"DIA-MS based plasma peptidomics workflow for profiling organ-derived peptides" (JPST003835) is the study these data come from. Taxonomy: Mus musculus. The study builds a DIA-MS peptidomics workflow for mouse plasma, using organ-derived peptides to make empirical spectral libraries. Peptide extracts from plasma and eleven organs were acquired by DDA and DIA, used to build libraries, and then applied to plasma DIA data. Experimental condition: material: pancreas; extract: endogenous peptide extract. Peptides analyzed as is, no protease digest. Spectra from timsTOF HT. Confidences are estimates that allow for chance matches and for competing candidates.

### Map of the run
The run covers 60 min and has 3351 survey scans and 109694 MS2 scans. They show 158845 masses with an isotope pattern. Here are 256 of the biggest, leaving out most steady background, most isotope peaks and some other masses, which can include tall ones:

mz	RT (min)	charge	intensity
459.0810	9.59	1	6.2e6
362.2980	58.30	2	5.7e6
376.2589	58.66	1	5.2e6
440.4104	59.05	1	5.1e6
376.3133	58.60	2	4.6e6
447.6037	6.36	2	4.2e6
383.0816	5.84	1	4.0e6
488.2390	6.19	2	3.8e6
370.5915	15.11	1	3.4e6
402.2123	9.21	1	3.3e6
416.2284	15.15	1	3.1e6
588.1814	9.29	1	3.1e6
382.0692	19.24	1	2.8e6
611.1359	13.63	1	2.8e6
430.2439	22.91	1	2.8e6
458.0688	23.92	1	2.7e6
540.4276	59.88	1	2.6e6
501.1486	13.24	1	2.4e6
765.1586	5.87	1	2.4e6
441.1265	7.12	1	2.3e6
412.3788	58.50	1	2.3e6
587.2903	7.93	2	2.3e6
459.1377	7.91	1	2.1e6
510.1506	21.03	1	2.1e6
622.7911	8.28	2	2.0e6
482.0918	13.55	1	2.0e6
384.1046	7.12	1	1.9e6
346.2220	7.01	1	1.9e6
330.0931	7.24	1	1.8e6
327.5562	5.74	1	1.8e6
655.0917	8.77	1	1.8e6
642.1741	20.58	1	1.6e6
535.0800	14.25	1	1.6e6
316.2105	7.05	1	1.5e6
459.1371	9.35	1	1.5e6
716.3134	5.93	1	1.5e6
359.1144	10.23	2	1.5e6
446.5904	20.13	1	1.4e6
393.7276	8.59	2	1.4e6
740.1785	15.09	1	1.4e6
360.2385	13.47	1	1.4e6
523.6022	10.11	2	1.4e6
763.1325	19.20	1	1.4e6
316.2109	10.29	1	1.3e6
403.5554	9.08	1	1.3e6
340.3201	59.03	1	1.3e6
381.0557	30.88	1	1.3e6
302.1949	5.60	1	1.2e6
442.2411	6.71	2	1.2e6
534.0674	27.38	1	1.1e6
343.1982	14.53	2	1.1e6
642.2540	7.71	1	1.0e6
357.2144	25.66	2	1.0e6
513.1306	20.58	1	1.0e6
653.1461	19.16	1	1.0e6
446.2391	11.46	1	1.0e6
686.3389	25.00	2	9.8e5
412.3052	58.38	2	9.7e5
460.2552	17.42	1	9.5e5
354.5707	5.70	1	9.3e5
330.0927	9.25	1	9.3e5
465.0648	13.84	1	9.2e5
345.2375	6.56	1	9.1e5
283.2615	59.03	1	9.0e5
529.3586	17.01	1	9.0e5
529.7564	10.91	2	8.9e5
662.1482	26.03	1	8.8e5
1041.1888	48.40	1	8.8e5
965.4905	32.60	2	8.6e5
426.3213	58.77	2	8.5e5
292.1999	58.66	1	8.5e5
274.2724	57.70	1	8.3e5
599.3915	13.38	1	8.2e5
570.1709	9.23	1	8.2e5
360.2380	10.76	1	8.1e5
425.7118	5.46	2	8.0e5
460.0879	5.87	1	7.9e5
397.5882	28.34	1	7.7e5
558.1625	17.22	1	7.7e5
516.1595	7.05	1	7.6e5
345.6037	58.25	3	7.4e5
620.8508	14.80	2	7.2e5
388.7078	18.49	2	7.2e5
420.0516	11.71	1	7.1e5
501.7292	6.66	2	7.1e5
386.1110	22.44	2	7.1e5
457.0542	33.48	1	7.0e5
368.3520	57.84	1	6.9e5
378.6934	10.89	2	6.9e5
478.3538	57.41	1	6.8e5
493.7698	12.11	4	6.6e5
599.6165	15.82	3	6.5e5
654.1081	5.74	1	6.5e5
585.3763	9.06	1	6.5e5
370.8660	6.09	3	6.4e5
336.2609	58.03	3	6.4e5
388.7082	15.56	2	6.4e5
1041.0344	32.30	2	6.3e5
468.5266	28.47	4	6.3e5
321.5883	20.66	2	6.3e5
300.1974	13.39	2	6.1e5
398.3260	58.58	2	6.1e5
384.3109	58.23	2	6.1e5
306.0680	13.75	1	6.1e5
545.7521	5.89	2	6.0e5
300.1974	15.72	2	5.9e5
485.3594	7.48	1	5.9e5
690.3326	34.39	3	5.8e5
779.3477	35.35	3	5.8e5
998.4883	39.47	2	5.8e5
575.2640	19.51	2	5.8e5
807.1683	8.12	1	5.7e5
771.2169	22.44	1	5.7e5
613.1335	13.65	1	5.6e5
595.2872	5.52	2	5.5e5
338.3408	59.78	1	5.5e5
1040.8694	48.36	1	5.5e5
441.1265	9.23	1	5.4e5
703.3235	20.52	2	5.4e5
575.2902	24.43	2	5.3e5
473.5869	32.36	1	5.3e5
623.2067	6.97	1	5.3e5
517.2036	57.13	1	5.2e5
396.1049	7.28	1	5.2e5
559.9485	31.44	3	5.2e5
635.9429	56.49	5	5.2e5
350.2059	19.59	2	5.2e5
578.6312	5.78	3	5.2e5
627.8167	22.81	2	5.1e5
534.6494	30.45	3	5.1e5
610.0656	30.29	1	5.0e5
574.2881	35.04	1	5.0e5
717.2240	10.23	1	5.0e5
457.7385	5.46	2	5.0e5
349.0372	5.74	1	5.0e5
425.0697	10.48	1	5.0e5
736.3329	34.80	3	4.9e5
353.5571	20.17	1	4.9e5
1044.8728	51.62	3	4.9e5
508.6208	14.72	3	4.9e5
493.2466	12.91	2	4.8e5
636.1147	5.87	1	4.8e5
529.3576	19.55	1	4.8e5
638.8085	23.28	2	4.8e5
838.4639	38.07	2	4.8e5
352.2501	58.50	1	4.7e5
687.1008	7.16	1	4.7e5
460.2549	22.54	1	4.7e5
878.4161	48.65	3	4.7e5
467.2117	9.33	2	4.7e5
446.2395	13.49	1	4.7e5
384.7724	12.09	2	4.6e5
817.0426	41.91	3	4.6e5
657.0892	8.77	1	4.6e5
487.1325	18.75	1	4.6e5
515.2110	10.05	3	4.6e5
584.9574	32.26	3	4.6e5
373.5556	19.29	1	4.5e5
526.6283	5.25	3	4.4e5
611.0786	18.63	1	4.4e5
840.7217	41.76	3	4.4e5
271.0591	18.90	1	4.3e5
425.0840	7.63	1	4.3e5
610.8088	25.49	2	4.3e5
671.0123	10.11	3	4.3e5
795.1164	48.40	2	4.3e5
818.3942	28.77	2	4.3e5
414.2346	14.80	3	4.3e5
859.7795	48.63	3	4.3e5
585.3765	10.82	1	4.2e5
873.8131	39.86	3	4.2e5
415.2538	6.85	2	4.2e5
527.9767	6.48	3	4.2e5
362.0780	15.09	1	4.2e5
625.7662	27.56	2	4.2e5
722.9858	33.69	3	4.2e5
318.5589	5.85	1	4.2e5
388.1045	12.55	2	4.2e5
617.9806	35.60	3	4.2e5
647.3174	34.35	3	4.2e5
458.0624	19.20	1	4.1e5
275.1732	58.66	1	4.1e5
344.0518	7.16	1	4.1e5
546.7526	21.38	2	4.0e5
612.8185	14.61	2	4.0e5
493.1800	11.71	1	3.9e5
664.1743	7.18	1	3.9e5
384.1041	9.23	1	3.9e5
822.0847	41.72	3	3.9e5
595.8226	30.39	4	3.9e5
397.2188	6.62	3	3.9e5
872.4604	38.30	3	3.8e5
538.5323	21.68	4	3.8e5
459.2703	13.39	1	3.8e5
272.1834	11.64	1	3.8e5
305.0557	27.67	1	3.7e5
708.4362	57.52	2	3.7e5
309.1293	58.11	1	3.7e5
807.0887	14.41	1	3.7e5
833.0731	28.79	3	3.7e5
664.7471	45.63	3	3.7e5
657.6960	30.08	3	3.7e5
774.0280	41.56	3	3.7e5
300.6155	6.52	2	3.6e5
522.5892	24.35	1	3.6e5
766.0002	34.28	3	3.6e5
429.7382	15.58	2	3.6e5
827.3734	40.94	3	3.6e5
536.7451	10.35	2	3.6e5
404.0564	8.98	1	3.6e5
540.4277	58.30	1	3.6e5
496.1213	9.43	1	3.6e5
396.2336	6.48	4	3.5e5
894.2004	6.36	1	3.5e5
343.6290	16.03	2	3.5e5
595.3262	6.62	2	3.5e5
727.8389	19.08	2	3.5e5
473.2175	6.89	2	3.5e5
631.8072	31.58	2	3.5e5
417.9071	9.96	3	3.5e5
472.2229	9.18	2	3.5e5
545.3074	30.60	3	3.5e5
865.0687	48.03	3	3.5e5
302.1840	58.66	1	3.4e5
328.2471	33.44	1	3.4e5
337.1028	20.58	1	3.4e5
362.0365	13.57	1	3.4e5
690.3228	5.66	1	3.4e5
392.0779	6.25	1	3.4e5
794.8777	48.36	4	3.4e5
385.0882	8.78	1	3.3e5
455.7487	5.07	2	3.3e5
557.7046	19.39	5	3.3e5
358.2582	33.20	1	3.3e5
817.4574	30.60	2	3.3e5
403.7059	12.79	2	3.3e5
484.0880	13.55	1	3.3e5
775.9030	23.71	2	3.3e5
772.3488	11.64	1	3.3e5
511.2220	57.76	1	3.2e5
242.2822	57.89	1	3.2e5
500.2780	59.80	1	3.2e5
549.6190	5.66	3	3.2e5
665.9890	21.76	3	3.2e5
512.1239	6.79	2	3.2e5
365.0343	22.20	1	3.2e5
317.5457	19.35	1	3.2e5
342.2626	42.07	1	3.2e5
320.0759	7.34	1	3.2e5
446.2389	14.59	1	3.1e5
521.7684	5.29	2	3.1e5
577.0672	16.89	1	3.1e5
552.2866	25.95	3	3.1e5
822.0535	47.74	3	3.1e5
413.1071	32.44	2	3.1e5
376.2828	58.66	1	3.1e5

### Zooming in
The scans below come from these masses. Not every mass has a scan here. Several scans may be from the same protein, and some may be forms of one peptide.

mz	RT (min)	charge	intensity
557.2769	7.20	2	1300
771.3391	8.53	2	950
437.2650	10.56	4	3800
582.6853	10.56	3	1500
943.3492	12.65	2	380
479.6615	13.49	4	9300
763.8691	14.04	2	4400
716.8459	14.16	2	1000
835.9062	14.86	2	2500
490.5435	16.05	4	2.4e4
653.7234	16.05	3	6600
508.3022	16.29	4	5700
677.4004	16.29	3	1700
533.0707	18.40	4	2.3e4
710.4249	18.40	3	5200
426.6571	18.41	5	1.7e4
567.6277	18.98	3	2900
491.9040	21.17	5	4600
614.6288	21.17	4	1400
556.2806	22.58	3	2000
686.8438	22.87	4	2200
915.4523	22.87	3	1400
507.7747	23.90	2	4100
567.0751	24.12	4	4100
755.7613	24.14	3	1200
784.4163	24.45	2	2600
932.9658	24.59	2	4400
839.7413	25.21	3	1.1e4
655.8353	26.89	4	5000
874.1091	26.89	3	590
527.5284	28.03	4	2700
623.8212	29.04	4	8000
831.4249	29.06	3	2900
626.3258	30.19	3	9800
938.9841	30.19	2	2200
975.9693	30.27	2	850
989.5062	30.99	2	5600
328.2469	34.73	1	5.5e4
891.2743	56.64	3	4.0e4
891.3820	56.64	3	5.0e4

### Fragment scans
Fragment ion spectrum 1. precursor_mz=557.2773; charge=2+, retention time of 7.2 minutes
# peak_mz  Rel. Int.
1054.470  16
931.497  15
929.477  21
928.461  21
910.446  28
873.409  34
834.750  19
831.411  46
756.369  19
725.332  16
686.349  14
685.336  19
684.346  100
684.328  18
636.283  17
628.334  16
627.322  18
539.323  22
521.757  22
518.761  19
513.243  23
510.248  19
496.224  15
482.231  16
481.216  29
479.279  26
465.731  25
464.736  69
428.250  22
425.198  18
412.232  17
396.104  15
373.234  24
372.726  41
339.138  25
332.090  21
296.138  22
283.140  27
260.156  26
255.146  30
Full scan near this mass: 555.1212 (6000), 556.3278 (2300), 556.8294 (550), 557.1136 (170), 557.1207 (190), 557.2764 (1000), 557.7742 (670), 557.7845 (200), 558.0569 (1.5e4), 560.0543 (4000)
Plausible peptides:
1. ANPFGGASHAKG (very strong)
Protein: Small ribosomal subunit protein uS12 (Rps23, P62267)
Ion assignments:
255.15 a3
283.14 b3
296.14 int ASH
412.23 y4
464.74 y10²⁺
482.23 y5-NH3
513.24 y11-NH3²⁺
521.76 y11²⁺
627.32 y7
684.35 y8
831.41 y9
910.45 y10-H2O
928.46 y10

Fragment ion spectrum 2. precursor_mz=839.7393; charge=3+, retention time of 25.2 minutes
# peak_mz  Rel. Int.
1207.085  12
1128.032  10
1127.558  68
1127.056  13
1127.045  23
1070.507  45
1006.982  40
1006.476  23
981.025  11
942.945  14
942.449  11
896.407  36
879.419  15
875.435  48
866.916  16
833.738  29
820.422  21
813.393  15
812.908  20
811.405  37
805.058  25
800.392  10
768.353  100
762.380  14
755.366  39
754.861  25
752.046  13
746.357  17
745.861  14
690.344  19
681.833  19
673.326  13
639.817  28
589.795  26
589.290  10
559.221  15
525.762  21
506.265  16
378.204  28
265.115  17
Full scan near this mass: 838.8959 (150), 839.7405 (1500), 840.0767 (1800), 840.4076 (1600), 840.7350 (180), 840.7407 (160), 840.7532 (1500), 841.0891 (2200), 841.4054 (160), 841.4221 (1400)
Plausible peptides:
1. TYLQQQMRQTTELQPLHGEES (very strong)
Protein: Hepcidin-2 (Hamp2, Q80T19)
Ion assignments:
265.12 b2
378.20 b3
506.27 b4
589.29 b9²⁺
639.82 b10²⁺
681.83 b11-NH3²⁺
690.34 b11²⁺
745.86 b12-H2O²⁺
746.36 b12-NH3²⁺
754.86 b12²⁺
755.37 b12²⁺ isotope
762.38 b6
768.35 y7
811.41 b13²⁺
812.91 y14²⁺
833.74 parent-H2O³⁺
866.92 b14-NH3²⁺
875.44 b14²⁺
896.41 y8
942.45 y16²⁺
942.95 y16²⁺ isotope
1006.48 y17²⁺
1006.98 y17²⁺ isotope
1070.51 y18²⁺
1127.05 y19²⁺

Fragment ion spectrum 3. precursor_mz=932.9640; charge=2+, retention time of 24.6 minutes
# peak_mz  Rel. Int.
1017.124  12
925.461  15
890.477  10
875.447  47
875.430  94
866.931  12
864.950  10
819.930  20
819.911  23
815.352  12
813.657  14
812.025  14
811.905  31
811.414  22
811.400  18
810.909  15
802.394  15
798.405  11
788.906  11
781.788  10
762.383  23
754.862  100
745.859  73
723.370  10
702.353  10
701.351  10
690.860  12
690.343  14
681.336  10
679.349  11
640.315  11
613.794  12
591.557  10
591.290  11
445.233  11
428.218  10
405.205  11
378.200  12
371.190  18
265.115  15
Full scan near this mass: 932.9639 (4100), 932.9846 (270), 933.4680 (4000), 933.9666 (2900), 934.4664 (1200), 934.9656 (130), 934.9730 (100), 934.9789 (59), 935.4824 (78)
Compared with scan 2, the neutral mass is about 652.28 Da lighter. Shared peaks include that scan's b2, b3, b6, b11²⁺, b12²⁺, b13²⁺ and b14²⁺.
Plausible peptides:
1. TYLQQQMRQTTELQP (very strong)
Protein: Hepcidin-2 (Hamp2, Q80T19)
Ion assignments:
265.12 b2
371.19 int ELQ
378.20 b3
681.34 b11-H2O²⁺
690.34 b11²⁺
745.86 b12-H2O²⁺
754.86 b12²⁺
762.38 b6
798.41 y7-H2O
802.39 b13-H2O²⁺
811.40 b13²⁺
811.91 b13²⁺ isotope
866.93 b14-NH3²⁺
875.43 b14²⁺

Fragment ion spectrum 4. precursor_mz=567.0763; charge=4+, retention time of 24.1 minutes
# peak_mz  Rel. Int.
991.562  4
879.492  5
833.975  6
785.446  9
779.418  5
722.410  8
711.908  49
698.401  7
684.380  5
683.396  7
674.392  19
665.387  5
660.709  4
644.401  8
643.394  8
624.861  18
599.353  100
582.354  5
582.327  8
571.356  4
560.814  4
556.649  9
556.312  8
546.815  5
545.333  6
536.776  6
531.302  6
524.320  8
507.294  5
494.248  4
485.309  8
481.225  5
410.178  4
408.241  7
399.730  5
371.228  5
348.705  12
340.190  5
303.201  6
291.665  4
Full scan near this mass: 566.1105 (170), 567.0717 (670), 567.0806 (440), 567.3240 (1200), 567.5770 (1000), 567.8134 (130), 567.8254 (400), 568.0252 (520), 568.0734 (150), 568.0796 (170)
Plausible peptides:
1. TALKANPFGGASHAKGIVLEKVG (strong)
Protein: Small ribosomal subunit protein uS12 (Rps23, P62267)
Ion assignments:
291.67 b6-NH3²⁺
303.20 y3
340.19 b7-NH3²⁺
348.71 b7²⁺
371.23 int LEK
485.31 b5
545.33 y5
556.31 y17³⁺
556.65 y17³⁺ isotope
571.36 a6
582.33 b6-NH3
599.35 b6
644.40 y6
660.71 y20³⁺
674.39 y14-H2O²⁺
683.40 y14²⁺
698.40 y21³⁺
711.91 y15²⁺
785.45 y16²⁺
833.98 y17²⁺

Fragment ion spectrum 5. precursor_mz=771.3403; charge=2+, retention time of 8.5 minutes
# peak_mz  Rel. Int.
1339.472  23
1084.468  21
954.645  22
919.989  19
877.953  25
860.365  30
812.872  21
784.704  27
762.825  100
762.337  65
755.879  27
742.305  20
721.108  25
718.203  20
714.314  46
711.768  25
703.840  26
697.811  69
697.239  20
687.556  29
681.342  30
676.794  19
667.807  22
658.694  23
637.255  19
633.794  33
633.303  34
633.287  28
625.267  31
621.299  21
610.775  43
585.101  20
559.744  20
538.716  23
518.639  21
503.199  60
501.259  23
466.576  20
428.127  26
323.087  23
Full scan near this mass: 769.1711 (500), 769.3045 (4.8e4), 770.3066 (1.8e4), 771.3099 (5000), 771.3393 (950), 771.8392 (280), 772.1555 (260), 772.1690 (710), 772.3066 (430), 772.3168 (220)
Plausible peptides:
1. NPNDLQKDNPEEE (strong)
Protein: Transport and Golgi organization protein 1 homolog (Mia3, Q8BI84)
Ion assignments:
503.20 y4
633.29 b11²⁺
633.79 b11²⁺ isotope
697.81 b12²⁺
714.31 y12²⁺
762.34 parent-H2O²⁺
762.83 parent-NH3²⁺
860.37 y7
1084.47 y9-NH3

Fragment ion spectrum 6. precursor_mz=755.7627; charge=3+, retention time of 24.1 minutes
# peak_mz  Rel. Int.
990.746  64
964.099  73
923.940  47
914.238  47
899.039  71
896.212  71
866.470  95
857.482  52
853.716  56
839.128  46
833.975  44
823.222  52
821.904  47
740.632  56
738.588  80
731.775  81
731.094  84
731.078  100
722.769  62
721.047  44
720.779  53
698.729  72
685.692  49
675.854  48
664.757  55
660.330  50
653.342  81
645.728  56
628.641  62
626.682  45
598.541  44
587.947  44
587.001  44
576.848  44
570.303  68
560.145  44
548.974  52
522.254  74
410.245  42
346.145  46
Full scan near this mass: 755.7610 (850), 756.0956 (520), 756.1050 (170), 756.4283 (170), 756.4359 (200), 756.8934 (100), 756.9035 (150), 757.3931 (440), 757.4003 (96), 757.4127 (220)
Plausible peptides:
1. TALKANPFGGASHAKGIVLEKVG (weak)
Protein: Small ribosomal subunit protein uS12 (Rps23, P62267), if the peptide is right
Ion assignments:
653.34 b14-H2O²⁺
833.98 y17²⁺

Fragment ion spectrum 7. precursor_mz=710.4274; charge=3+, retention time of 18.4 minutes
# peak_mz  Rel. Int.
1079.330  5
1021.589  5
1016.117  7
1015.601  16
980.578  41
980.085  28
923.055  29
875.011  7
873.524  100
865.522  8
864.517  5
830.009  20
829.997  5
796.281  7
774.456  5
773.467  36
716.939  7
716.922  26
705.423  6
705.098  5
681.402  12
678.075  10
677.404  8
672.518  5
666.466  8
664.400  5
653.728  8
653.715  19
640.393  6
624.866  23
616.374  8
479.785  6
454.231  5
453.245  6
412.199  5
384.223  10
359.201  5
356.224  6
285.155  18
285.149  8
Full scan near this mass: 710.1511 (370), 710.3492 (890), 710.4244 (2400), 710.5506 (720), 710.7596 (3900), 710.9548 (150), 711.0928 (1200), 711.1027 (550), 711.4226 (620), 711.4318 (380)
Plausible peptides:
1. VANVSLLALYKGKKERPRS (very strong)
Protein: Small ribosomal subunit protein uS12 (Rps23, P62267)
Ion assignments:
285.16 b3
359.20 y3
384.22 b4
453.25 b5-H2O
454.23 b5-NH3
624.87 y10²⁺
677.40 y18³⁺
681.40 y11²⁺
716.92 y12²⁺
773.47 y13²⁺
830.01 y14²⁺
864.52 b9-NH3
873.52 y15²⁺
923.06 y16²⁺
980.09 y17²⁺
980.58 y17²⁺ isotope
1015.60 y18²⁺

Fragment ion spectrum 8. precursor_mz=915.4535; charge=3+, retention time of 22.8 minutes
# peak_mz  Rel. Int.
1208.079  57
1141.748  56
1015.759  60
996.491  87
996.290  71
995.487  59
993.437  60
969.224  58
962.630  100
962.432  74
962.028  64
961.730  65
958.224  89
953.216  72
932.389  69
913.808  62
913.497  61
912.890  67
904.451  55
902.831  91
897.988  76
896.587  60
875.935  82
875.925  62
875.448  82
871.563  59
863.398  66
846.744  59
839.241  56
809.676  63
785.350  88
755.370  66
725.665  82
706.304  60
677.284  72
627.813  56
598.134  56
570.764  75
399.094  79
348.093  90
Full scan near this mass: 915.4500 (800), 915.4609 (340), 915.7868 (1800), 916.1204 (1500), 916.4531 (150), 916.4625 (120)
Plausible peptides:
1. TYLQQQMRQTTELQPLHGEESRA (weak)
Protein: Hepcidin-2 (Hamp2, Q80T19), if the peptide is right
Ion assignments:
785.35 y7
875.45 b14²⁺
995.49 y9

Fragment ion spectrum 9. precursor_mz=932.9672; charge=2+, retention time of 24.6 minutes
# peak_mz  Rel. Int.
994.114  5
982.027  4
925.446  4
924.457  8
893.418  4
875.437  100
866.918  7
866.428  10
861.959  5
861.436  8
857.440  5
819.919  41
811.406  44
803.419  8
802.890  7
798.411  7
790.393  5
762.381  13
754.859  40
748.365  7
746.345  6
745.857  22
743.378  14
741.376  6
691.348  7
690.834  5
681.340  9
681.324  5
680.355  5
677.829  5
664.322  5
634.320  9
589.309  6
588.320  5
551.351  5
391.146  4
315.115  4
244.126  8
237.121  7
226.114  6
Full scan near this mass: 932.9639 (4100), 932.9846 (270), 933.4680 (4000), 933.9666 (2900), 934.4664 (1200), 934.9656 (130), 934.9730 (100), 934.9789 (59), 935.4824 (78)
The same precursor as scan 3 and at about the same time. Shared peaks include that scan's b6, b12²⁺, b13²⁺ and b14²⁺.
Plausible peptides:
1. TYLQQQMRQTTELQP (strong)
Protein: Hepcidin-2 (Hamp2, Q80T19)
Ion assignments:
237.12 a2
244.13 y2
634.32 b5
681.34 b11-H2O²⁺
745.86 b12-H2O²⁺
746.35 b12-NH3²⁺
754.86 b12²⁺
762.38 b6
798.41 y7-H2O
802.89 b13-NH3²⁺
811.41 b13²⁺
866.43 b14-H2O²⁺
866.92 b14-NH3²⁺
875.44 b14²⁺
893.42 b7
924.46 parent-NH3²⁺

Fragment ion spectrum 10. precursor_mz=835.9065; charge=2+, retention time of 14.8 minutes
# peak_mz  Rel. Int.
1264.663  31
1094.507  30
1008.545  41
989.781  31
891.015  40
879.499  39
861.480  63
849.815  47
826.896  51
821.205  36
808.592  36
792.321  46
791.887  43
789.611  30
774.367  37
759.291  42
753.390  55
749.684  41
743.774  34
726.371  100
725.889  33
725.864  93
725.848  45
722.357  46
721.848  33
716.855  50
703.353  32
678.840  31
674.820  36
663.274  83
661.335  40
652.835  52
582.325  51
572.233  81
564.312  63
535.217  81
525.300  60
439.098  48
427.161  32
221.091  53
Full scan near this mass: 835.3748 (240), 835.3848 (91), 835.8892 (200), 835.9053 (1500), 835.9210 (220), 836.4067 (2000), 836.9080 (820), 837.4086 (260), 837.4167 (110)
Plausible peptides:
1. EVKPAGPTVEQQGEMA (very strong)
Protein: Delta-1-pyrroline-5-carboxylate synthase (Aldh18a1, Q9Z110)
Ion assignments:
525.30 b5
535.22 y5
564.31 b6-H2O
582.33 b6
652.84 b13-NH3²⁺
661.34 b13²⁺
663.27 y6
716.86 b14-H2O²⁺
721.85 y14²⁺
722.36 y14²⁺ isotope
725.86 b14²⁺
726.37 b14²⁺ isotope
792.32 y7
826.90 parent-H2O²⁺
861.48 b9-H2O
879.50 b9
1008.55 b10
1264.66 b12

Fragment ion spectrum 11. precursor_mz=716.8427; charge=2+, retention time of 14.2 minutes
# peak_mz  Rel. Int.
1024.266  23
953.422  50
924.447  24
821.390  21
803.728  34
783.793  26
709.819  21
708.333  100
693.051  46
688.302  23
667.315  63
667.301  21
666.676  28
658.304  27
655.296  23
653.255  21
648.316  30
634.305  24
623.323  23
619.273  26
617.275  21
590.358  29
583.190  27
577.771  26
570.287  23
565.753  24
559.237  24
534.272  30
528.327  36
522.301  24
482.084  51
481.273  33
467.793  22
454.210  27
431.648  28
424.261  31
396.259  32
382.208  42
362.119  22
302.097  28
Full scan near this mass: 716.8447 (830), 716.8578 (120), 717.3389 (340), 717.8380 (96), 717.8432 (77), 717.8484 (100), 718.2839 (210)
Plausible peptides:
1. VPNLGPAEQEQNH (strong)
Protein: Zinc transporter ZIP5 (Slc39a5, Q9D856)
Ion assignments:
382.21 int PNLG
396.26 a4
424.26 b4
481.27 b5
658.30 y12-H2O²⁺
667.32 y12²⁺
708.33 parent-NH3²⁺

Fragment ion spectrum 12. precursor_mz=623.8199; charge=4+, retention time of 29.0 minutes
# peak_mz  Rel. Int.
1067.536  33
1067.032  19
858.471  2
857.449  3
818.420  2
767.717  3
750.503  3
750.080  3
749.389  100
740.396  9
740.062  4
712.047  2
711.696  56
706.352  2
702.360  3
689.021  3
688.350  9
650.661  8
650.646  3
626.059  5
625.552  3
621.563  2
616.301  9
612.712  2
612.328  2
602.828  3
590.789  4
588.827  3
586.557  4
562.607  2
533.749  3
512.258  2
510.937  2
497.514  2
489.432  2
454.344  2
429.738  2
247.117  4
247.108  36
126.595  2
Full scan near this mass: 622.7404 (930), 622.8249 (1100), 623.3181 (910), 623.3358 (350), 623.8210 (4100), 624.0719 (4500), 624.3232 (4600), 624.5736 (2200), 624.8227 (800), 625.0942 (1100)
Plausible peptides:
1. RQTTELQPLHGEESRADIAIPM (weak)
Protein: Hepcidin-2 (Hamp2, Q80T19) (or a close relative), if the peptide is right
Ion assignments:
247.11 y2
602.83 b10²⁺
616.30 b5
711.70 b19³⁺
749.39 b20³⁺
818.42 y15²⁺
857.45 b7
1067.03 b19²⁺
1067.54 b19²⁺ isotope

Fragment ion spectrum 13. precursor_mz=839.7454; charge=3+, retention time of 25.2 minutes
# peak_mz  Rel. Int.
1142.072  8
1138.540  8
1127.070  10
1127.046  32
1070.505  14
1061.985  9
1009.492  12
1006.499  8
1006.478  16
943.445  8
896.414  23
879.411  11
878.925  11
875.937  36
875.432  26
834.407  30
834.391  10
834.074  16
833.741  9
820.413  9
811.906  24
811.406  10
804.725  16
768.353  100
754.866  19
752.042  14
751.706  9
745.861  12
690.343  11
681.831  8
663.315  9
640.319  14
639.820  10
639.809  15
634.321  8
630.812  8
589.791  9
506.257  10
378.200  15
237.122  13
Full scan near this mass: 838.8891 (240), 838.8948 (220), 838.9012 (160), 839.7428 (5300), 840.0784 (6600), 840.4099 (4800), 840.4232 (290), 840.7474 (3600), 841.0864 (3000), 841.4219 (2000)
The same precursor as scan 2 and at about the same time. The peaks in common include scan 2's b12²⁺, b13²⁺, b14²⁺, y7, y8, y17²⁺, y18²⁺ and y19²⁺.
Plausible peptides:
1. TYLQQQMRQTTELQPLHGEES (very strong)
Protein: Hepcidin-2 (Hamp2, Q80T19)
Ion assignments:
237.12 a2
378.20 b3
506.26 b4
630.81 b10-H2O²⁺
634.32 b5
639.82 b10²⁺
640.32 b10²⁺ isotope
663.32 int PLHGEE
681.83 b11-NH3²⁺
690.34 b11²⁺
745.86 b12-H2O²⁺
751.71 y19³⁺
752.04 y19³⁺ isotope
754.87 b12²⁺
768.35 y7
811.41 b13²⁺
833.74 parent-H2O³⁺
834.07 parent-NH3³⁺
834.41 parent-NH3³⁺ isotope
875.43 b14²⁺
875.94 b14²⁺ isotope
896.41 y8
1006.48 y17²⁺
1009.49 y9
1061.99 y18-NH3²⁺
1070.51 y18²⁺
1127.05 y19²⁺
1138.54 y10
1142.07 b19²⁺

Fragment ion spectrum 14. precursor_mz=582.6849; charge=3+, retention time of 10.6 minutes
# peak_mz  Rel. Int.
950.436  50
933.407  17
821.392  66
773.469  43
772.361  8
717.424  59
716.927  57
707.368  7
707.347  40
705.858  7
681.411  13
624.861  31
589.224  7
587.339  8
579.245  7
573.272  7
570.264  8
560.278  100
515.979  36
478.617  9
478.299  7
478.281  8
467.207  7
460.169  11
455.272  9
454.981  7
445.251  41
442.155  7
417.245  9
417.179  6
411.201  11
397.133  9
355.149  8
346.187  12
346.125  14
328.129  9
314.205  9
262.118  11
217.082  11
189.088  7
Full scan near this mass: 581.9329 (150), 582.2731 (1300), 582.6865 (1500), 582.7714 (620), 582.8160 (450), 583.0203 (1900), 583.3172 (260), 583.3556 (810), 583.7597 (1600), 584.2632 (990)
Compared with scan 7, the neutral mass is about 383.23 Da lighter. Shared peaks include scan 7's y10²⁺, y11²⁺, y12²⁺ and y13²⁺.
Plausible peptides:
1. SLLALYKGKKERPRS (strong)
Protein: Small ribosomal subunit protein uS12 (Rps23, P62267)
Ion assignments:
314.21 b3
515.98 y13³⁺
624.86 y10²⁺
681.41 y11²⁺
716.93 y12²⁺
717.42 y12²⁺ isotope
773.47 y13²⁺

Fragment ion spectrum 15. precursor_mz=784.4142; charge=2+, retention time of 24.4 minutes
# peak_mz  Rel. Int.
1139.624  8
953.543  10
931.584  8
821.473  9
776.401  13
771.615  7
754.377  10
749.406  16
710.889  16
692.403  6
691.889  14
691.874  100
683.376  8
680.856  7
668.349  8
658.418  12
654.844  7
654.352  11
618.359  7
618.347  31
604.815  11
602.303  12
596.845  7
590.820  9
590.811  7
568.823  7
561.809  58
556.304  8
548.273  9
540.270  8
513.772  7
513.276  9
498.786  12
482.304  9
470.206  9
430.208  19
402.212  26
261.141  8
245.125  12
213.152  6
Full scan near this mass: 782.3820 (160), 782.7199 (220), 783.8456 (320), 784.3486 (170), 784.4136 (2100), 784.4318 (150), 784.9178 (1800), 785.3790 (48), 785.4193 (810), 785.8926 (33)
Plausible peptides:
1. ANPFGGASHAKGIVLE (very strong)
Protein: Small ribosomal subunit protein uS12 (Rps23, P62267)
Ion assignments:
261.14 y2
402.21 a4
430.21 b4
470.21 b5-NH3
548.27 b12²⁺
604.82 b13²⁺
654.35 b14²⁺
658.42 y6
691.87 y14²⁺
710.89 b15²⁺
953.54 y9

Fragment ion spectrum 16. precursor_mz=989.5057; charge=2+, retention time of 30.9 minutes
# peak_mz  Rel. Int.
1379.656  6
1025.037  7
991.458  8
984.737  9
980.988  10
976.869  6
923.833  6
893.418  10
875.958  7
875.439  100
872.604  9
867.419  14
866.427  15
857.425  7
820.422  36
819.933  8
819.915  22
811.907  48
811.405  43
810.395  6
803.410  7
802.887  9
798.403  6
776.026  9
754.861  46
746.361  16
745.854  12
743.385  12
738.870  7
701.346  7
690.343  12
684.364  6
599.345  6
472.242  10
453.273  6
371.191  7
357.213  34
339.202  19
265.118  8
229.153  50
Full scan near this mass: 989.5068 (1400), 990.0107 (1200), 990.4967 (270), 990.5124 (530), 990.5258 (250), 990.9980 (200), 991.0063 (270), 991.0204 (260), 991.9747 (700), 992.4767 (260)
Against scan 9, the neutral mass is about 113.08 Da heavier. Shared peaks include scan 9's b7, b12²⁺, b13²⁺ and b14²⁺. Moved by the same mass: that scan's y2 to 357.21 (y3 here).
Plausible peptides:
1. TYLQQQMRQTTELQPL (strong)
Protein: Hepcidin-2 (Hamp2, Q80T19)
Ion assignments:
229.15 y2
265.12 b2
339.20 y3-H2O
357.21 y3
371.19 int ELQ
453.27 y4-NH3
472.24 int TELQ
599.35 y5
690.34 b11²⁺
745.85 b12-H2O²⁺
746.36 b12-NH3²⁺
754.86 b12²⁺
802.89 b13-NH3²⁺
811.41 b13²⁺
811.91 b13²⁺ isotope
866.43 b14-H2O²⁺
875.44 b14²⁺
893.42 b7
980.99 parent-NH3²⁺
1379.66 b11

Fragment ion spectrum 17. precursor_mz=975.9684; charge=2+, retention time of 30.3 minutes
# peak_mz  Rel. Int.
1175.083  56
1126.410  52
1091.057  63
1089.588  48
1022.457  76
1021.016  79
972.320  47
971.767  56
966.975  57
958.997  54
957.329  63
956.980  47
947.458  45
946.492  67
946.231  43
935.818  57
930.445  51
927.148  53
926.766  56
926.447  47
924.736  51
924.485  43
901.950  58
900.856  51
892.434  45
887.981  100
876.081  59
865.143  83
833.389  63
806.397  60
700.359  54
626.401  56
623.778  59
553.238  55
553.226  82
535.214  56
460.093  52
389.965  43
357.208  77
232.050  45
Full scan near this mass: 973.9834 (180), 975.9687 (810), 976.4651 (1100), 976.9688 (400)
Plausible peptides:
1. EPNPDPEDGSGMVLRPLQ (weak)
Protein: Zinc transporter ZIP5 (Slc39a5, Q9D856), if the peptide is right
Ion assignments:
357.21 y3
535.21 b5-H2O
553.23 b5
626.40 y5
966.98 parent-H2O²⁺

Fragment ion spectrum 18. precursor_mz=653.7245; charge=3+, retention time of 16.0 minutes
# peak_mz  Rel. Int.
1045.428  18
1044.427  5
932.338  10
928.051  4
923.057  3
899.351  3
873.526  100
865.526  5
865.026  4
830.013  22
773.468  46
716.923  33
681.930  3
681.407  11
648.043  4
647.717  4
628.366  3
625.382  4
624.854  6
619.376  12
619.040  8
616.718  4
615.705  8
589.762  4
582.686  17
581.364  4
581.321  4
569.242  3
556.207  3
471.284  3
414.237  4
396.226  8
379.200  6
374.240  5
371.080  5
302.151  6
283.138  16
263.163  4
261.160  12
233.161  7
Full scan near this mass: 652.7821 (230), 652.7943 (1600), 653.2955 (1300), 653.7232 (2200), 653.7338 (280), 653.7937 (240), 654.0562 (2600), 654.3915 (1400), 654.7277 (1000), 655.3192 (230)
Against scan 7, this peptide measures about 170.11 Da lighter. The peaks in common include that scan's y11²⁺, y12²⁺, y13²⁺, y14²⁺, y15²⁺ and y16²⁺.
Plausible peptides:
1. NVSLLALYKGKKERPRS (strong)
Protein: Small ribosomal subunit protein uS12 (Rps23, P62267)
Ion assignments:
283.14 b3-H2O
396.23 b4-H2O
414.24 b4
582.69 y15³⁺
615.71 y16³⁺
647.72 parent-H2O³⁺
648.04 parent-NH3³⁺
681.41 y11²⁺
716.92 y12²⁺
773.47 y13²⁺
830.01 y14²⁺
873.53 y15²⁺
923.06 y16²⁺

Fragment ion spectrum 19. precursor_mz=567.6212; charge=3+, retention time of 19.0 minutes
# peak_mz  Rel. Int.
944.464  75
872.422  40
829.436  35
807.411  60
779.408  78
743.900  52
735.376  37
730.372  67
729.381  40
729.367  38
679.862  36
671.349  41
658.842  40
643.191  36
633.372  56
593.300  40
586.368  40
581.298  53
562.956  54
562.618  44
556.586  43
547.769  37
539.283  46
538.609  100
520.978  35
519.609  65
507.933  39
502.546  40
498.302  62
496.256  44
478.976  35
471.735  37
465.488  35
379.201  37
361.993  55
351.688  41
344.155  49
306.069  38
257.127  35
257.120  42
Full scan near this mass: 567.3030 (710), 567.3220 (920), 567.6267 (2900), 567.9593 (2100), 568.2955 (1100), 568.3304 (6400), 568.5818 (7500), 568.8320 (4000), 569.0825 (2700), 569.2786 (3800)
Plausible peptides:
1. SGAQVRMVDMQKLTH (very strong)
Protein: 5'-3' exonuclease PLD3 (Pld3, O35405)
Ion assignments:
257.13 y2
344.16 b4
379.20 y6²⁺
498.30 y4
519.61 y13³⁺
538.61 y14³⁺
730.37 b7
807.41 y14²⁺
829.44 b8
872.42 y7
944.46 b9

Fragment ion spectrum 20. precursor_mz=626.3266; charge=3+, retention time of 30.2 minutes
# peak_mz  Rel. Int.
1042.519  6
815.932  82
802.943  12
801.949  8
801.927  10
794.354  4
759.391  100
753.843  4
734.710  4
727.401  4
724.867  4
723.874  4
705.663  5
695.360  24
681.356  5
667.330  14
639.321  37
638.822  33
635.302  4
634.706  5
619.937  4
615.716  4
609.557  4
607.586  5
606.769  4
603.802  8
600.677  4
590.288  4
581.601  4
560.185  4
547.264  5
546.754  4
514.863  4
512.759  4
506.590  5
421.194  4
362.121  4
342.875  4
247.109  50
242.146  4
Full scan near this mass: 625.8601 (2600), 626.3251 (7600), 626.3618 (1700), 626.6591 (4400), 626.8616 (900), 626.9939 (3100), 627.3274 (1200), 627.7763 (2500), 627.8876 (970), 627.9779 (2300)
Plausible peptides:
1. LQPLHGEESRADIAIPM (strong)
Protein: Hepcidin-2 (Hamp2, Q80T19) (or a close relative)
Ion assignments:
242.15 b2
247.11 y2
667.33 b12²⁺
723.87 b13²⁺
759.39 b14²⁺
815.93 b15²⁺

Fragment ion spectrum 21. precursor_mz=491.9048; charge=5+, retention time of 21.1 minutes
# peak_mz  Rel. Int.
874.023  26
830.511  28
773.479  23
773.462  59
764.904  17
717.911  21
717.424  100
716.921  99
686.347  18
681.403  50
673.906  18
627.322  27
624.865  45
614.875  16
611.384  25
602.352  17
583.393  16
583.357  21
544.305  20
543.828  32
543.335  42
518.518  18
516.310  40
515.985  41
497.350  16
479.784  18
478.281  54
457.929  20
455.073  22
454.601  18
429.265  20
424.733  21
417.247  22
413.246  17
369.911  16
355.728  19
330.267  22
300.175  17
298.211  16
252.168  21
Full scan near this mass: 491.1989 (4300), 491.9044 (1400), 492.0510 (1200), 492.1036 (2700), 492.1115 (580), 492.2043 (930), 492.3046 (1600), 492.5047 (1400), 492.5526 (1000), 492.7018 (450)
Compared with scan 7, this peptide measures about 326.23 Da heavier. Recurring here: scan 7's y10²⁺, y11²⁺, y12²⁺ and y13²⁺. Moved by the same mass: that scan's b3 to 611.38 (b6 here).
Plausible peptides:
1. VVKVANVSLLALYKGKKERPRS (strong)
Protein: Small ribosomal subunit protein uS12 (Rps23, P62267)
Ion assignments:
298.21 int LLA
355.73 b7²⁺
413.25 int KVAN
454.60 y11³⁺
478.28 y12³⁺
497.35 b5
515.99 y13³⁺
543.34 y9²⁺
583.39 a6
611.38 b6
624.87 y10²⁺
627.32 y5-NH3
681.40 y11²⁺
716.92 y12²⁺
717.42 y12²⁺ isotope
773.46 y13²⁺

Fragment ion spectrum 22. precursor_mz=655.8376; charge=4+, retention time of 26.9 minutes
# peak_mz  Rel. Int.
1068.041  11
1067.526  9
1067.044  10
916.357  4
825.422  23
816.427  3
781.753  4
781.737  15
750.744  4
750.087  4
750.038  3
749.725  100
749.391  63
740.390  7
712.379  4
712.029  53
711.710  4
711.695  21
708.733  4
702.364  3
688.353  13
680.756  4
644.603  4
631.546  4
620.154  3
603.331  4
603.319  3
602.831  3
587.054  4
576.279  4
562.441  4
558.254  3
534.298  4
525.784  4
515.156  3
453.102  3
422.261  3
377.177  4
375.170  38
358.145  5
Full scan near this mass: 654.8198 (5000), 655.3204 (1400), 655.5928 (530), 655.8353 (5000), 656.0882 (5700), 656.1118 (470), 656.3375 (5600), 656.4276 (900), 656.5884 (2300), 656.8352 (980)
Plausible peptides:
1. RQTTELQPLHGEESRADIAIPMQ (strong)
Protein: Hepcidin-2 (Hamp2, Q80T19) (or a close relative)
Ion assignments:
358.15 y3-NH3
375.17 y3
525.78 b9-NH3²⁺
534.30 b9²⁺
602.83 b10²⁺
603.33 b10²⁺ isotope
711.70 b19³⁺
712.03 y19³⁺
749.39 b20³⁺
749.73 b20³⁺ isotope
781.74 b21³⁺
825.42 b22³⁺
1067.04 b19²⁺
1067.53 y19²⁺

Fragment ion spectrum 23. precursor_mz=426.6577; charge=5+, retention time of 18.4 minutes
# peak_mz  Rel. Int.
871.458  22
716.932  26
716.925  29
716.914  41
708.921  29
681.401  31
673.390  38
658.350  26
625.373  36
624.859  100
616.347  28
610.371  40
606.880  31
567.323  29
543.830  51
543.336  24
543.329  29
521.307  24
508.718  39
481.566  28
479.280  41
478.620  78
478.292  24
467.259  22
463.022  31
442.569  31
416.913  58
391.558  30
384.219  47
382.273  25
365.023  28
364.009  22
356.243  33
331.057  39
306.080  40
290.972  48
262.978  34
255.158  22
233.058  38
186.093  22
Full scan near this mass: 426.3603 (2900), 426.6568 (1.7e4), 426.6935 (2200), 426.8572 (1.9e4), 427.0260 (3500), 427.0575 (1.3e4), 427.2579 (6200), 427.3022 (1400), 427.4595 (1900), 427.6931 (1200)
Same neutral mass as scan 7, in a different charge state and at about the same time. Recurring here: that scan's b4, y10²⁺, y11²⁺ and y12²⁺.
Plausible peptides:
1. VANVSLLALYKGKKERPRS (strong)
Protein: Small ribosomal subunit protein uS12 (Rps23, P62267)
Ion assignments:
384.22 b4
416.91 y10³⁺
478.29 y12³⁺
479.28 y8²⁺
543.33 y9²⁺
567.32 b6-NH3
616.35 y10-NH3²⁺
624.86 y10²⁺
681.40 y11²⁺
716.93 y12²⁺

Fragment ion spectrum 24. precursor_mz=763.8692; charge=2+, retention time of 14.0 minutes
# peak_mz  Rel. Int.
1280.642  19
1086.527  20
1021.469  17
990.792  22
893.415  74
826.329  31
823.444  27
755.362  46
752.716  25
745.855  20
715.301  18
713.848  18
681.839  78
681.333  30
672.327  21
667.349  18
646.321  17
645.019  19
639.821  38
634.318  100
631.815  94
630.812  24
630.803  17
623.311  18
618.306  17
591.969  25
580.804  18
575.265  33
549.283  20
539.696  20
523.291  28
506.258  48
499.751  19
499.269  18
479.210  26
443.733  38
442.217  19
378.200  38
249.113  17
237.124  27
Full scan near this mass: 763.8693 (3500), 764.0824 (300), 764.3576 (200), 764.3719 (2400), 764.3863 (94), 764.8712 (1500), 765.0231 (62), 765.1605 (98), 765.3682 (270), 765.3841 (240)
Against scan 2, the neutral mass is about 990.47 Da lighter. Recurring here: scan 2's b3, b4 and b10²⁺. Moved by the same mass, divided by the ion's charge: scan 2's y18²⁺ to 575.27 (y9²⁺ here), y19²⁺ to 631.82 (y10²⁺ here).
Plausible peptides:
1. TYLQQQMRQTTE (very strong)
Protein: Hepcidin-2 (Hamp2, Q80T19)
Ion assignments:
237.12 a2
378.20 b3
506.26 b4
575.27 y9²⁺
630.81 b10-H2O²⁺
631.82 y10²⁺
634.32 b5
639.82 b10²⁺
681.33 b11-H2O²⁺
755.36 parent-NH3²⁺
893.42 b7
1021.47 y8

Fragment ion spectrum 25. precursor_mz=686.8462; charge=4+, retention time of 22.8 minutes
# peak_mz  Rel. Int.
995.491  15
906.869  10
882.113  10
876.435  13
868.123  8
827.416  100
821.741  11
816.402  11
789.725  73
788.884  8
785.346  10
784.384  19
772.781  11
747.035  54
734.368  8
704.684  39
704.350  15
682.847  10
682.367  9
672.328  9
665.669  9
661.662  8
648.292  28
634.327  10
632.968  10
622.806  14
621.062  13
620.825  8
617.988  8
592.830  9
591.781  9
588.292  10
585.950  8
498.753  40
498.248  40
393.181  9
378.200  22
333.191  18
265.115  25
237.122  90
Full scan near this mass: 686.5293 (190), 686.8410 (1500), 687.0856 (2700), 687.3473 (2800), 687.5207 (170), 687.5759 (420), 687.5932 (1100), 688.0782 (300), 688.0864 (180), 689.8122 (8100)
Relative to scan 13, the neutral mass is about 227.14 Da heavier. The peaks in common include scan 13's b3 and b5. Moved by the same mass, divided by the ion's charge: scan 13's y7 to 995.49 (y9 here), y19³⁺ to 827.42 (y21³⁺ here).
Plausible peptides:
1. TYLQQQMRQTTELQPLHGEESRA (very strong)
Protein: Hepcidin-2 (Hamp2, Q80T19)
Ion assignments:
237.12 a2
265.12 b2
333.19 y3
378.20 b3
393.18 y7²⁺
498.25 y9²⁺
498.75 y9²⁺ isotope
617.99 y16³⁺
634.33 b5
648.29 y6
661.66 y17³⁺
704.35 y18³⁺
747.04 y19³⁺
784.38 y14²⁺
785.35 y7
789.73 y20³⁺
827.42 y21³⁺
995.49 y9

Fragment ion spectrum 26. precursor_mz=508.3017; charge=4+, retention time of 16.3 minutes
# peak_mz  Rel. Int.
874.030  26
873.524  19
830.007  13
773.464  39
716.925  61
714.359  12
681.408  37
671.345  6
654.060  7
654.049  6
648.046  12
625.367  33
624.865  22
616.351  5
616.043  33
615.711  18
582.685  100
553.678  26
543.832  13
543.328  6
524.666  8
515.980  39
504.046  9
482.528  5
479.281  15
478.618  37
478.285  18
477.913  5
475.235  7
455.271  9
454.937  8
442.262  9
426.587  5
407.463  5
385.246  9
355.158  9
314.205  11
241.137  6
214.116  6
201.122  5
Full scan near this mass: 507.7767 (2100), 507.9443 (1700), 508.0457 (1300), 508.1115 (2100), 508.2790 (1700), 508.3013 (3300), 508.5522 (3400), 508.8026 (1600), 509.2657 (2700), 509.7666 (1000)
Relative to scan 18, the neutral mass is about 71.03 Da heavier. Shared peaks include scan 18's y11²⁺, y12²⁺, y13²⁺, y14²⁺, y15²⁺, y15³⁺ and y16³⁺.
Plausible peptides:
1. ANVSLLALYKGKKERPRS (very strong)
Protein: Small ribosomal subunit protein uS12 (Rps23, P62267)
Ion assignments:
201.12 int SL
314.21 int SLL
355.16 b4-NH3
385.25 int SLLA
442.26 y7-NH3²⁺
478.29 y12³⁺
479.28 y8²⁺
504.05 parent-NH3⁴⁺
515.98 y13³⁺
543.33 y9²⁺
553.68 y14³⁺
582.69 y15³⁺
615.71 y16³⁺
616.04 y16³⁺ isotope
616.35 y10-NH3²⁺
624.87 y10²⁺
625.37 y10²⁺ isotope
681.41 y11²⁺
716.93 y12²⁺
773.46 y13²⁺
830.01 y14²⁺
873.52 y15²⁺
874.03 y15²⁺ isotope

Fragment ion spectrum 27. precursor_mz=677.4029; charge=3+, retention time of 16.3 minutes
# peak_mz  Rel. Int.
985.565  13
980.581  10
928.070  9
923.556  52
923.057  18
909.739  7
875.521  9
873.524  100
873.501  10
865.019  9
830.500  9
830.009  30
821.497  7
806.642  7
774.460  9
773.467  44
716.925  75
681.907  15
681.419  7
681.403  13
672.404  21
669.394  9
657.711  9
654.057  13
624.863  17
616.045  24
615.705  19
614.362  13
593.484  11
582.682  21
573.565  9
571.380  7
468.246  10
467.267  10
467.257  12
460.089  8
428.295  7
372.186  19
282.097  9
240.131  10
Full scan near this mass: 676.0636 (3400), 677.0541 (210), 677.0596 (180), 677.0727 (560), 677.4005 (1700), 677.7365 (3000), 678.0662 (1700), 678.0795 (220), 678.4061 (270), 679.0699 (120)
The same neutral mass as scan 26, at another charge and at about the same time. Recurring here: scan 26's y10²⁺, y11²⁺, y12²⁺, y13²⁺, y14²⁺, y15²⁺, y15³⁺ and y16³⁺.
Plausible peptides:
1. ANVSLLALYKGKKERPRS (strong)
Protein: Small ribosomal subunit protein uS12 (Rps23, P62267)
Ion assignments:
372.19 b4
467.26 b5-H2O
468.25 b5-NH3
582.68 y15³⁺
615.71 y16³⁺
616.05 y16³⁺ isotope
624.86 y10²⁺
669.39 b7
672.40 y11-H2O²⁺
681.40 y11²⁺
681.91 y11²⁺ isotope
716.93 y12²⁺
773.47 y13²⁺
821.50 y14-NH3²⁺
830.01 y14²⁺
873.52 y15²⁺
923.06 y16²⁺

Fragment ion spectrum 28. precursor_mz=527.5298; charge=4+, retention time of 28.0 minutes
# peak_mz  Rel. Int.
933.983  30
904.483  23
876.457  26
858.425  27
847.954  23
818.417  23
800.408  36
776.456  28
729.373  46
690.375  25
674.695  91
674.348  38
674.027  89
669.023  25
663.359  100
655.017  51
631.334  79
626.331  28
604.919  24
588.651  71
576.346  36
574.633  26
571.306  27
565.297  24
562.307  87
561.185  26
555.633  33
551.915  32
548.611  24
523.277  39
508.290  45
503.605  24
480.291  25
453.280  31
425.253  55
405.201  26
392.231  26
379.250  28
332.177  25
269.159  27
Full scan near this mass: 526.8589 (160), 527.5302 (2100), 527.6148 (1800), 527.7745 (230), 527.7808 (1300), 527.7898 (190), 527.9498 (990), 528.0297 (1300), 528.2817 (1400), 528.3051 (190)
Against scan 19, the neutral mass is about 406.25 Da heavier. Moved by the same mass, divided by the ion's charge: scan 19's y2 to 663.36 (y6 here), y13³⁺ to 655.02 (y17³⁺ here), y14³⁺ to 674.03 (y18³⁺ here).
Plausible peptides:
1. SGAQVRMVDMQKLTHGVLH (very strong)
Protein: 5'-3' exonuclease PLD3 (Pld3, O35405)
Ion assignments:
269.16 y2
332.18 y6²⁺
425.25 y4
480.29 int KLTH
503.61 y13³⁺
508.29 y9-NH3²⁺
523.28 parent-NH3⁴⁺
555.63 y14³⁺
562.31 y5
588.65 y15³⁺
631.33 y16³⁺
655.02 y17³⁺
663.36 y6
674.03 y18³⁺
776.46 y7

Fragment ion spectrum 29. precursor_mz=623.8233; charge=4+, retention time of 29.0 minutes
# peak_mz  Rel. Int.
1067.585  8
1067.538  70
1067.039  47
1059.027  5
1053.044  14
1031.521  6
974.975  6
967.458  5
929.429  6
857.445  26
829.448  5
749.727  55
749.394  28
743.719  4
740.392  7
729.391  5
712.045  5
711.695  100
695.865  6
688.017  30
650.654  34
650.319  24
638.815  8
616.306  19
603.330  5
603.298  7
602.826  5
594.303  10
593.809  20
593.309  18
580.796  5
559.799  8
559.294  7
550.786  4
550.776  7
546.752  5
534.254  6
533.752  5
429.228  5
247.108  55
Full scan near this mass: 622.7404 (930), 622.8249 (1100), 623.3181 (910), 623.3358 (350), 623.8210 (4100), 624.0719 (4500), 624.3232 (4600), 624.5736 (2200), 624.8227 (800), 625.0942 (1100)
Relative to scan 22, the neutral mass is about 128.06 Da lighter. The peaks in common include scan 22's b10²⁺, b19²⁺, b19³⁺ and b20³⁺. Shifted by that mass: scan 22's y3 to 247.11 (y2 here).
Plausible peptides:
1. RQTTELQPLHGEESRADIAIPM (strong)
Protein: Hepcidin-2 (Hamp2, Q80T19) (or a close relative)
Ion assignments:
247.11 y2
429.23 b7²⁺
602.83 b10²⁺
603.33 b10²⁺ isotope
616.31 b5
650.32 b17³⁺
650.65 b17³⁺ isotope
688.02 b18³⁺
695.87 b12²⁺
711.70 b19³⁺
729.39 b6
749.39 b20³⁺
749.73 b20³⁺ isotope
829.45 a7
857.45 b7
974.98 b17²⁺
1031.52 b18²⁺
1067.04 b19²⁺
1067.54 b19²⁺ isotope
1067.59 b9

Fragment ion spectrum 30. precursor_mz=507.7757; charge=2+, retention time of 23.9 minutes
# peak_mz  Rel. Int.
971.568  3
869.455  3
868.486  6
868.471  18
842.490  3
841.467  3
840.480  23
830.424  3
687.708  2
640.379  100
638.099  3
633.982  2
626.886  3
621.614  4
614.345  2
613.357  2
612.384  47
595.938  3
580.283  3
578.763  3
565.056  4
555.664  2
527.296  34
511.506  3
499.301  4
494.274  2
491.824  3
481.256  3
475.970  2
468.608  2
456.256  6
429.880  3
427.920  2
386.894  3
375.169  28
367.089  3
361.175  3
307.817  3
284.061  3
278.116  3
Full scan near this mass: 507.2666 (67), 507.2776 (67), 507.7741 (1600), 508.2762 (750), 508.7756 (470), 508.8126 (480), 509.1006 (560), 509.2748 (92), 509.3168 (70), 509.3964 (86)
Plausible peptides:
1. RADIAIPMQ (strong)
Protein: Hepcidin-2 (Hamp2, Q80T19) (or a close relative)
Ion assignments:
278.12 y2
375.17 y3
456.26 b4
499.30 a5
527.30 b5
612.38 a6
640.38 b6
840.48 a8
868.47 b8

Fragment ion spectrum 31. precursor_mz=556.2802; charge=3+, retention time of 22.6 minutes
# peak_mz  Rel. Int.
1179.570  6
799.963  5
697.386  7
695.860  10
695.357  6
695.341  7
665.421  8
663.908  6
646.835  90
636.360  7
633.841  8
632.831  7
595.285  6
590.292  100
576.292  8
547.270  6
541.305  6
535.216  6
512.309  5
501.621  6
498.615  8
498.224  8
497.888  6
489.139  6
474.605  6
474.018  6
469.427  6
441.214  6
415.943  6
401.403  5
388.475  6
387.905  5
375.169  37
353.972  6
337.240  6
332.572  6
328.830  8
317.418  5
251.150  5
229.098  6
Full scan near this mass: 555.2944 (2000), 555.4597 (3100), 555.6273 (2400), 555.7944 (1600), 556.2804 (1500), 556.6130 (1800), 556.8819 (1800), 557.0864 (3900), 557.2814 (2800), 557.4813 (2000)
Plausible peptides:
1. LHGEESRADIAIPMQ (strong)
Protein: Hepcidin-2 (Hamp2, Q80T19) (or a close relative)
Ion assignments:
251.15 b2
375.17 y3
498.22 b9²⁺
590.29 b11²⁺
646.84 b12²⁺
695.36 b13²⁺
695.86 b13²⁺ isotope
1179.57 b11

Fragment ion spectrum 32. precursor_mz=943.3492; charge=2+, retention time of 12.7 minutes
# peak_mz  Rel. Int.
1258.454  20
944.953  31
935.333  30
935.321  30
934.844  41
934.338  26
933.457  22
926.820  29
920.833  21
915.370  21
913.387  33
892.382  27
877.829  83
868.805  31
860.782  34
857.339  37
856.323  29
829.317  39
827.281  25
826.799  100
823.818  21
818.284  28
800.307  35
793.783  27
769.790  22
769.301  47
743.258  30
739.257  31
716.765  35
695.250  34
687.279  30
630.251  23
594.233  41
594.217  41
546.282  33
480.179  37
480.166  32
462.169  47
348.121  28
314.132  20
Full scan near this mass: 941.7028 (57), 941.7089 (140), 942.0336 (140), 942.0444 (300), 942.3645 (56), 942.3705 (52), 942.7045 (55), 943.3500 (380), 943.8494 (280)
Plausible peptides:
1. SSHQGMGDEEAYNMDTN (strong)
Protein: Ubiquitin carboxyl-terminal hydrolase 4 (Usp4, P35123)
Ion assignments:
462.17 y4-H2O
480.18 y4
594.22 y5
695.25 b13-NH3²⁺
769.30 b14²⁺
800.31 b8
818.28 b15-NH3²⁺
826.80 b15²⁺
856.32 y15²⁺
868.81 b16-NH3²⁺
934.34 parent-H2O²⁺
934.84 parent-NH3²⁺
1258.45 y11

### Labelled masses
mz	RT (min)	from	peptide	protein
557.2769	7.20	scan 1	ANPFGGASHAKG	Rps23
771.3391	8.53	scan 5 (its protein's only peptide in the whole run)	NPNDLQKDNPEEE	Mia3 (rests on one peptide)
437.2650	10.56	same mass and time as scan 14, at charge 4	SLLALYKGKKERPRS	Rps23
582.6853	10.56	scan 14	SLLALYKGKKERPRS	Rps23
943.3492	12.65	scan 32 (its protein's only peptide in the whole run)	SSHQGMGDEEAYNMDTN	Usp4 (rests on one peptide)
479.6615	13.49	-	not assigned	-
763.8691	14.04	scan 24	TYLQQQMRQTTE	Hamp2
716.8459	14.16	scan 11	VPNLGPAEQEQNH	Slc39a5
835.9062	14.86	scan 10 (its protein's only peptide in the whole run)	EVKPAGPTVEQQGEMA	Aldh18a1 (rests on one peptide)
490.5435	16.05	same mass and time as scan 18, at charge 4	NVSLLALYKGKKERPRS	Rps23
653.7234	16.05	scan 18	NVSLLALYKGKKERPRS	Rps23
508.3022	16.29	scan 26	ANVSLLALYKGKKERPRS	Rps23
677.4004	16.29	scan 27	ANVSLLALYKGKKERPRS	Rps23
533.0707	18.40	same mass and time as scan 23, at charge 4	VANVSLLALYKGKKERPRS	Rps23
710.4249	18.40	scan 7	VANVSLLALYKGKKERPRS	Rps23
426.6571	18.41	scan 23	VANVSLLALYKGKKERPRS	Rps23
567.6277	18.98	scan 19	SGAQVRMVDMQKLTH	Pld3
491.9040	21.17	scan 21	VVKVANVSLLALYKGKKERPRS	Rps23
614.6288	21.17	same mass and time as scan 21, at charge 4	VVKVANVSLLALYKGKKERPRS	Rps23
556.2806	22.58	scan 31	LHGEESRADIAIPMQ	Hamp2 (or a close relative)
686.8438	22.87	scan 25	TYLQQQMRQTTELQPLHGEESRA	Hamp2
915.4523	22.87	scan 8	TYLQQQMRQTTELQPLHGEESRA (uncertain)	Hamp2, if the peptide is right
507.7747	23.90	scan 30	RADIAIPMQ	Hamp2 (or a close relative)
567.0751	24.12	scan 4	TALKANPFGGASHAKGIVLEKVG	Rps23
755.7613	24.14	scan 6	TALKANPFGGASHAKGIVLEKVG (uncertain)	Rps23, if the peptide is right
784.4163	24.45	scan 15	ANPFGGASHAKGIVLE	Rps23
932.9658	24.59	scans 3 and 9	TYLQQQMRQTTELQP	Hamp2
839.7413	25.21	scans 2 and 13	TYLQQQMRQTTELQPLHGEES	Hamp2
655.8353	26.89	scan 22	RQTTELQPLHGEESRADIAIPMQ	Hamp2 (or a close relative)
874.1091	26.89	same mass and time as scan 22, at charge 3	RQTTELQPLHGEESRADIAIPMQ	Hamp2 (or a close relative)
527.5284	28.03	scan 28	SGAQVRMVDMQKLTHGVLH	Pld3
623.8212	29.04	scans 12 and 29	RQTTELQPLHGEESRADIAIPM	Hamp2 (or a close relative)
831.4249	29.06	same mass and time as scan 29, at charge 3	RQTTELQPLHGEESRADIAIPM	Hamp2 (or a close relative)
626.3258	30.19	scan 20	LQPLHGEESRADIAIPM	Hamp2 (or a close relative)
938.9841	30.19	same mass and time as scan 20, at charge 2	LQPLHGEESRADIAIPM	Hamp2 (or a close relative)
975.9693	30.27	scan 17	EPNPDPEDGSGMVLRPLQ (uncertain)	Slc39a5, if the peptide is right
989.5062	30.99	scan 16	TYLQQQMRQTTELQPL	Hamp2
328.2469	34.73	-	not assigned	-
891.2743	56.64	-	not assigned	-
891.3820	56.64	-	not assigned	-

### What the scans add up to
- Scans 1, 4, 7, 14, 15, 18, 21, 23, 26 and 27: 8 peptides of Small ribosomal subunit protein uS12 (Rps23, P62267). These scans cover residues 34-56 and 122-143 of its 143 residues. Scan 6 may belong here too.
- Scans 2, 3, 9, 13, 16, 20, 22, 24, 25, 29, 30 and 31: 10 peptides of Hepcidin-2 (Hamp2, Q80T19). These scans cover residues 24-53 of its 83 residues. 5 of the peptides could also come from a close relative. Scans 8 and 12 may belong here too.
- Scans 19 and 28: 2 peptides of 5'-3' exonuclease PLD3 (Pld3, O35405). These scans cover residues 181-199 of its 488 residues.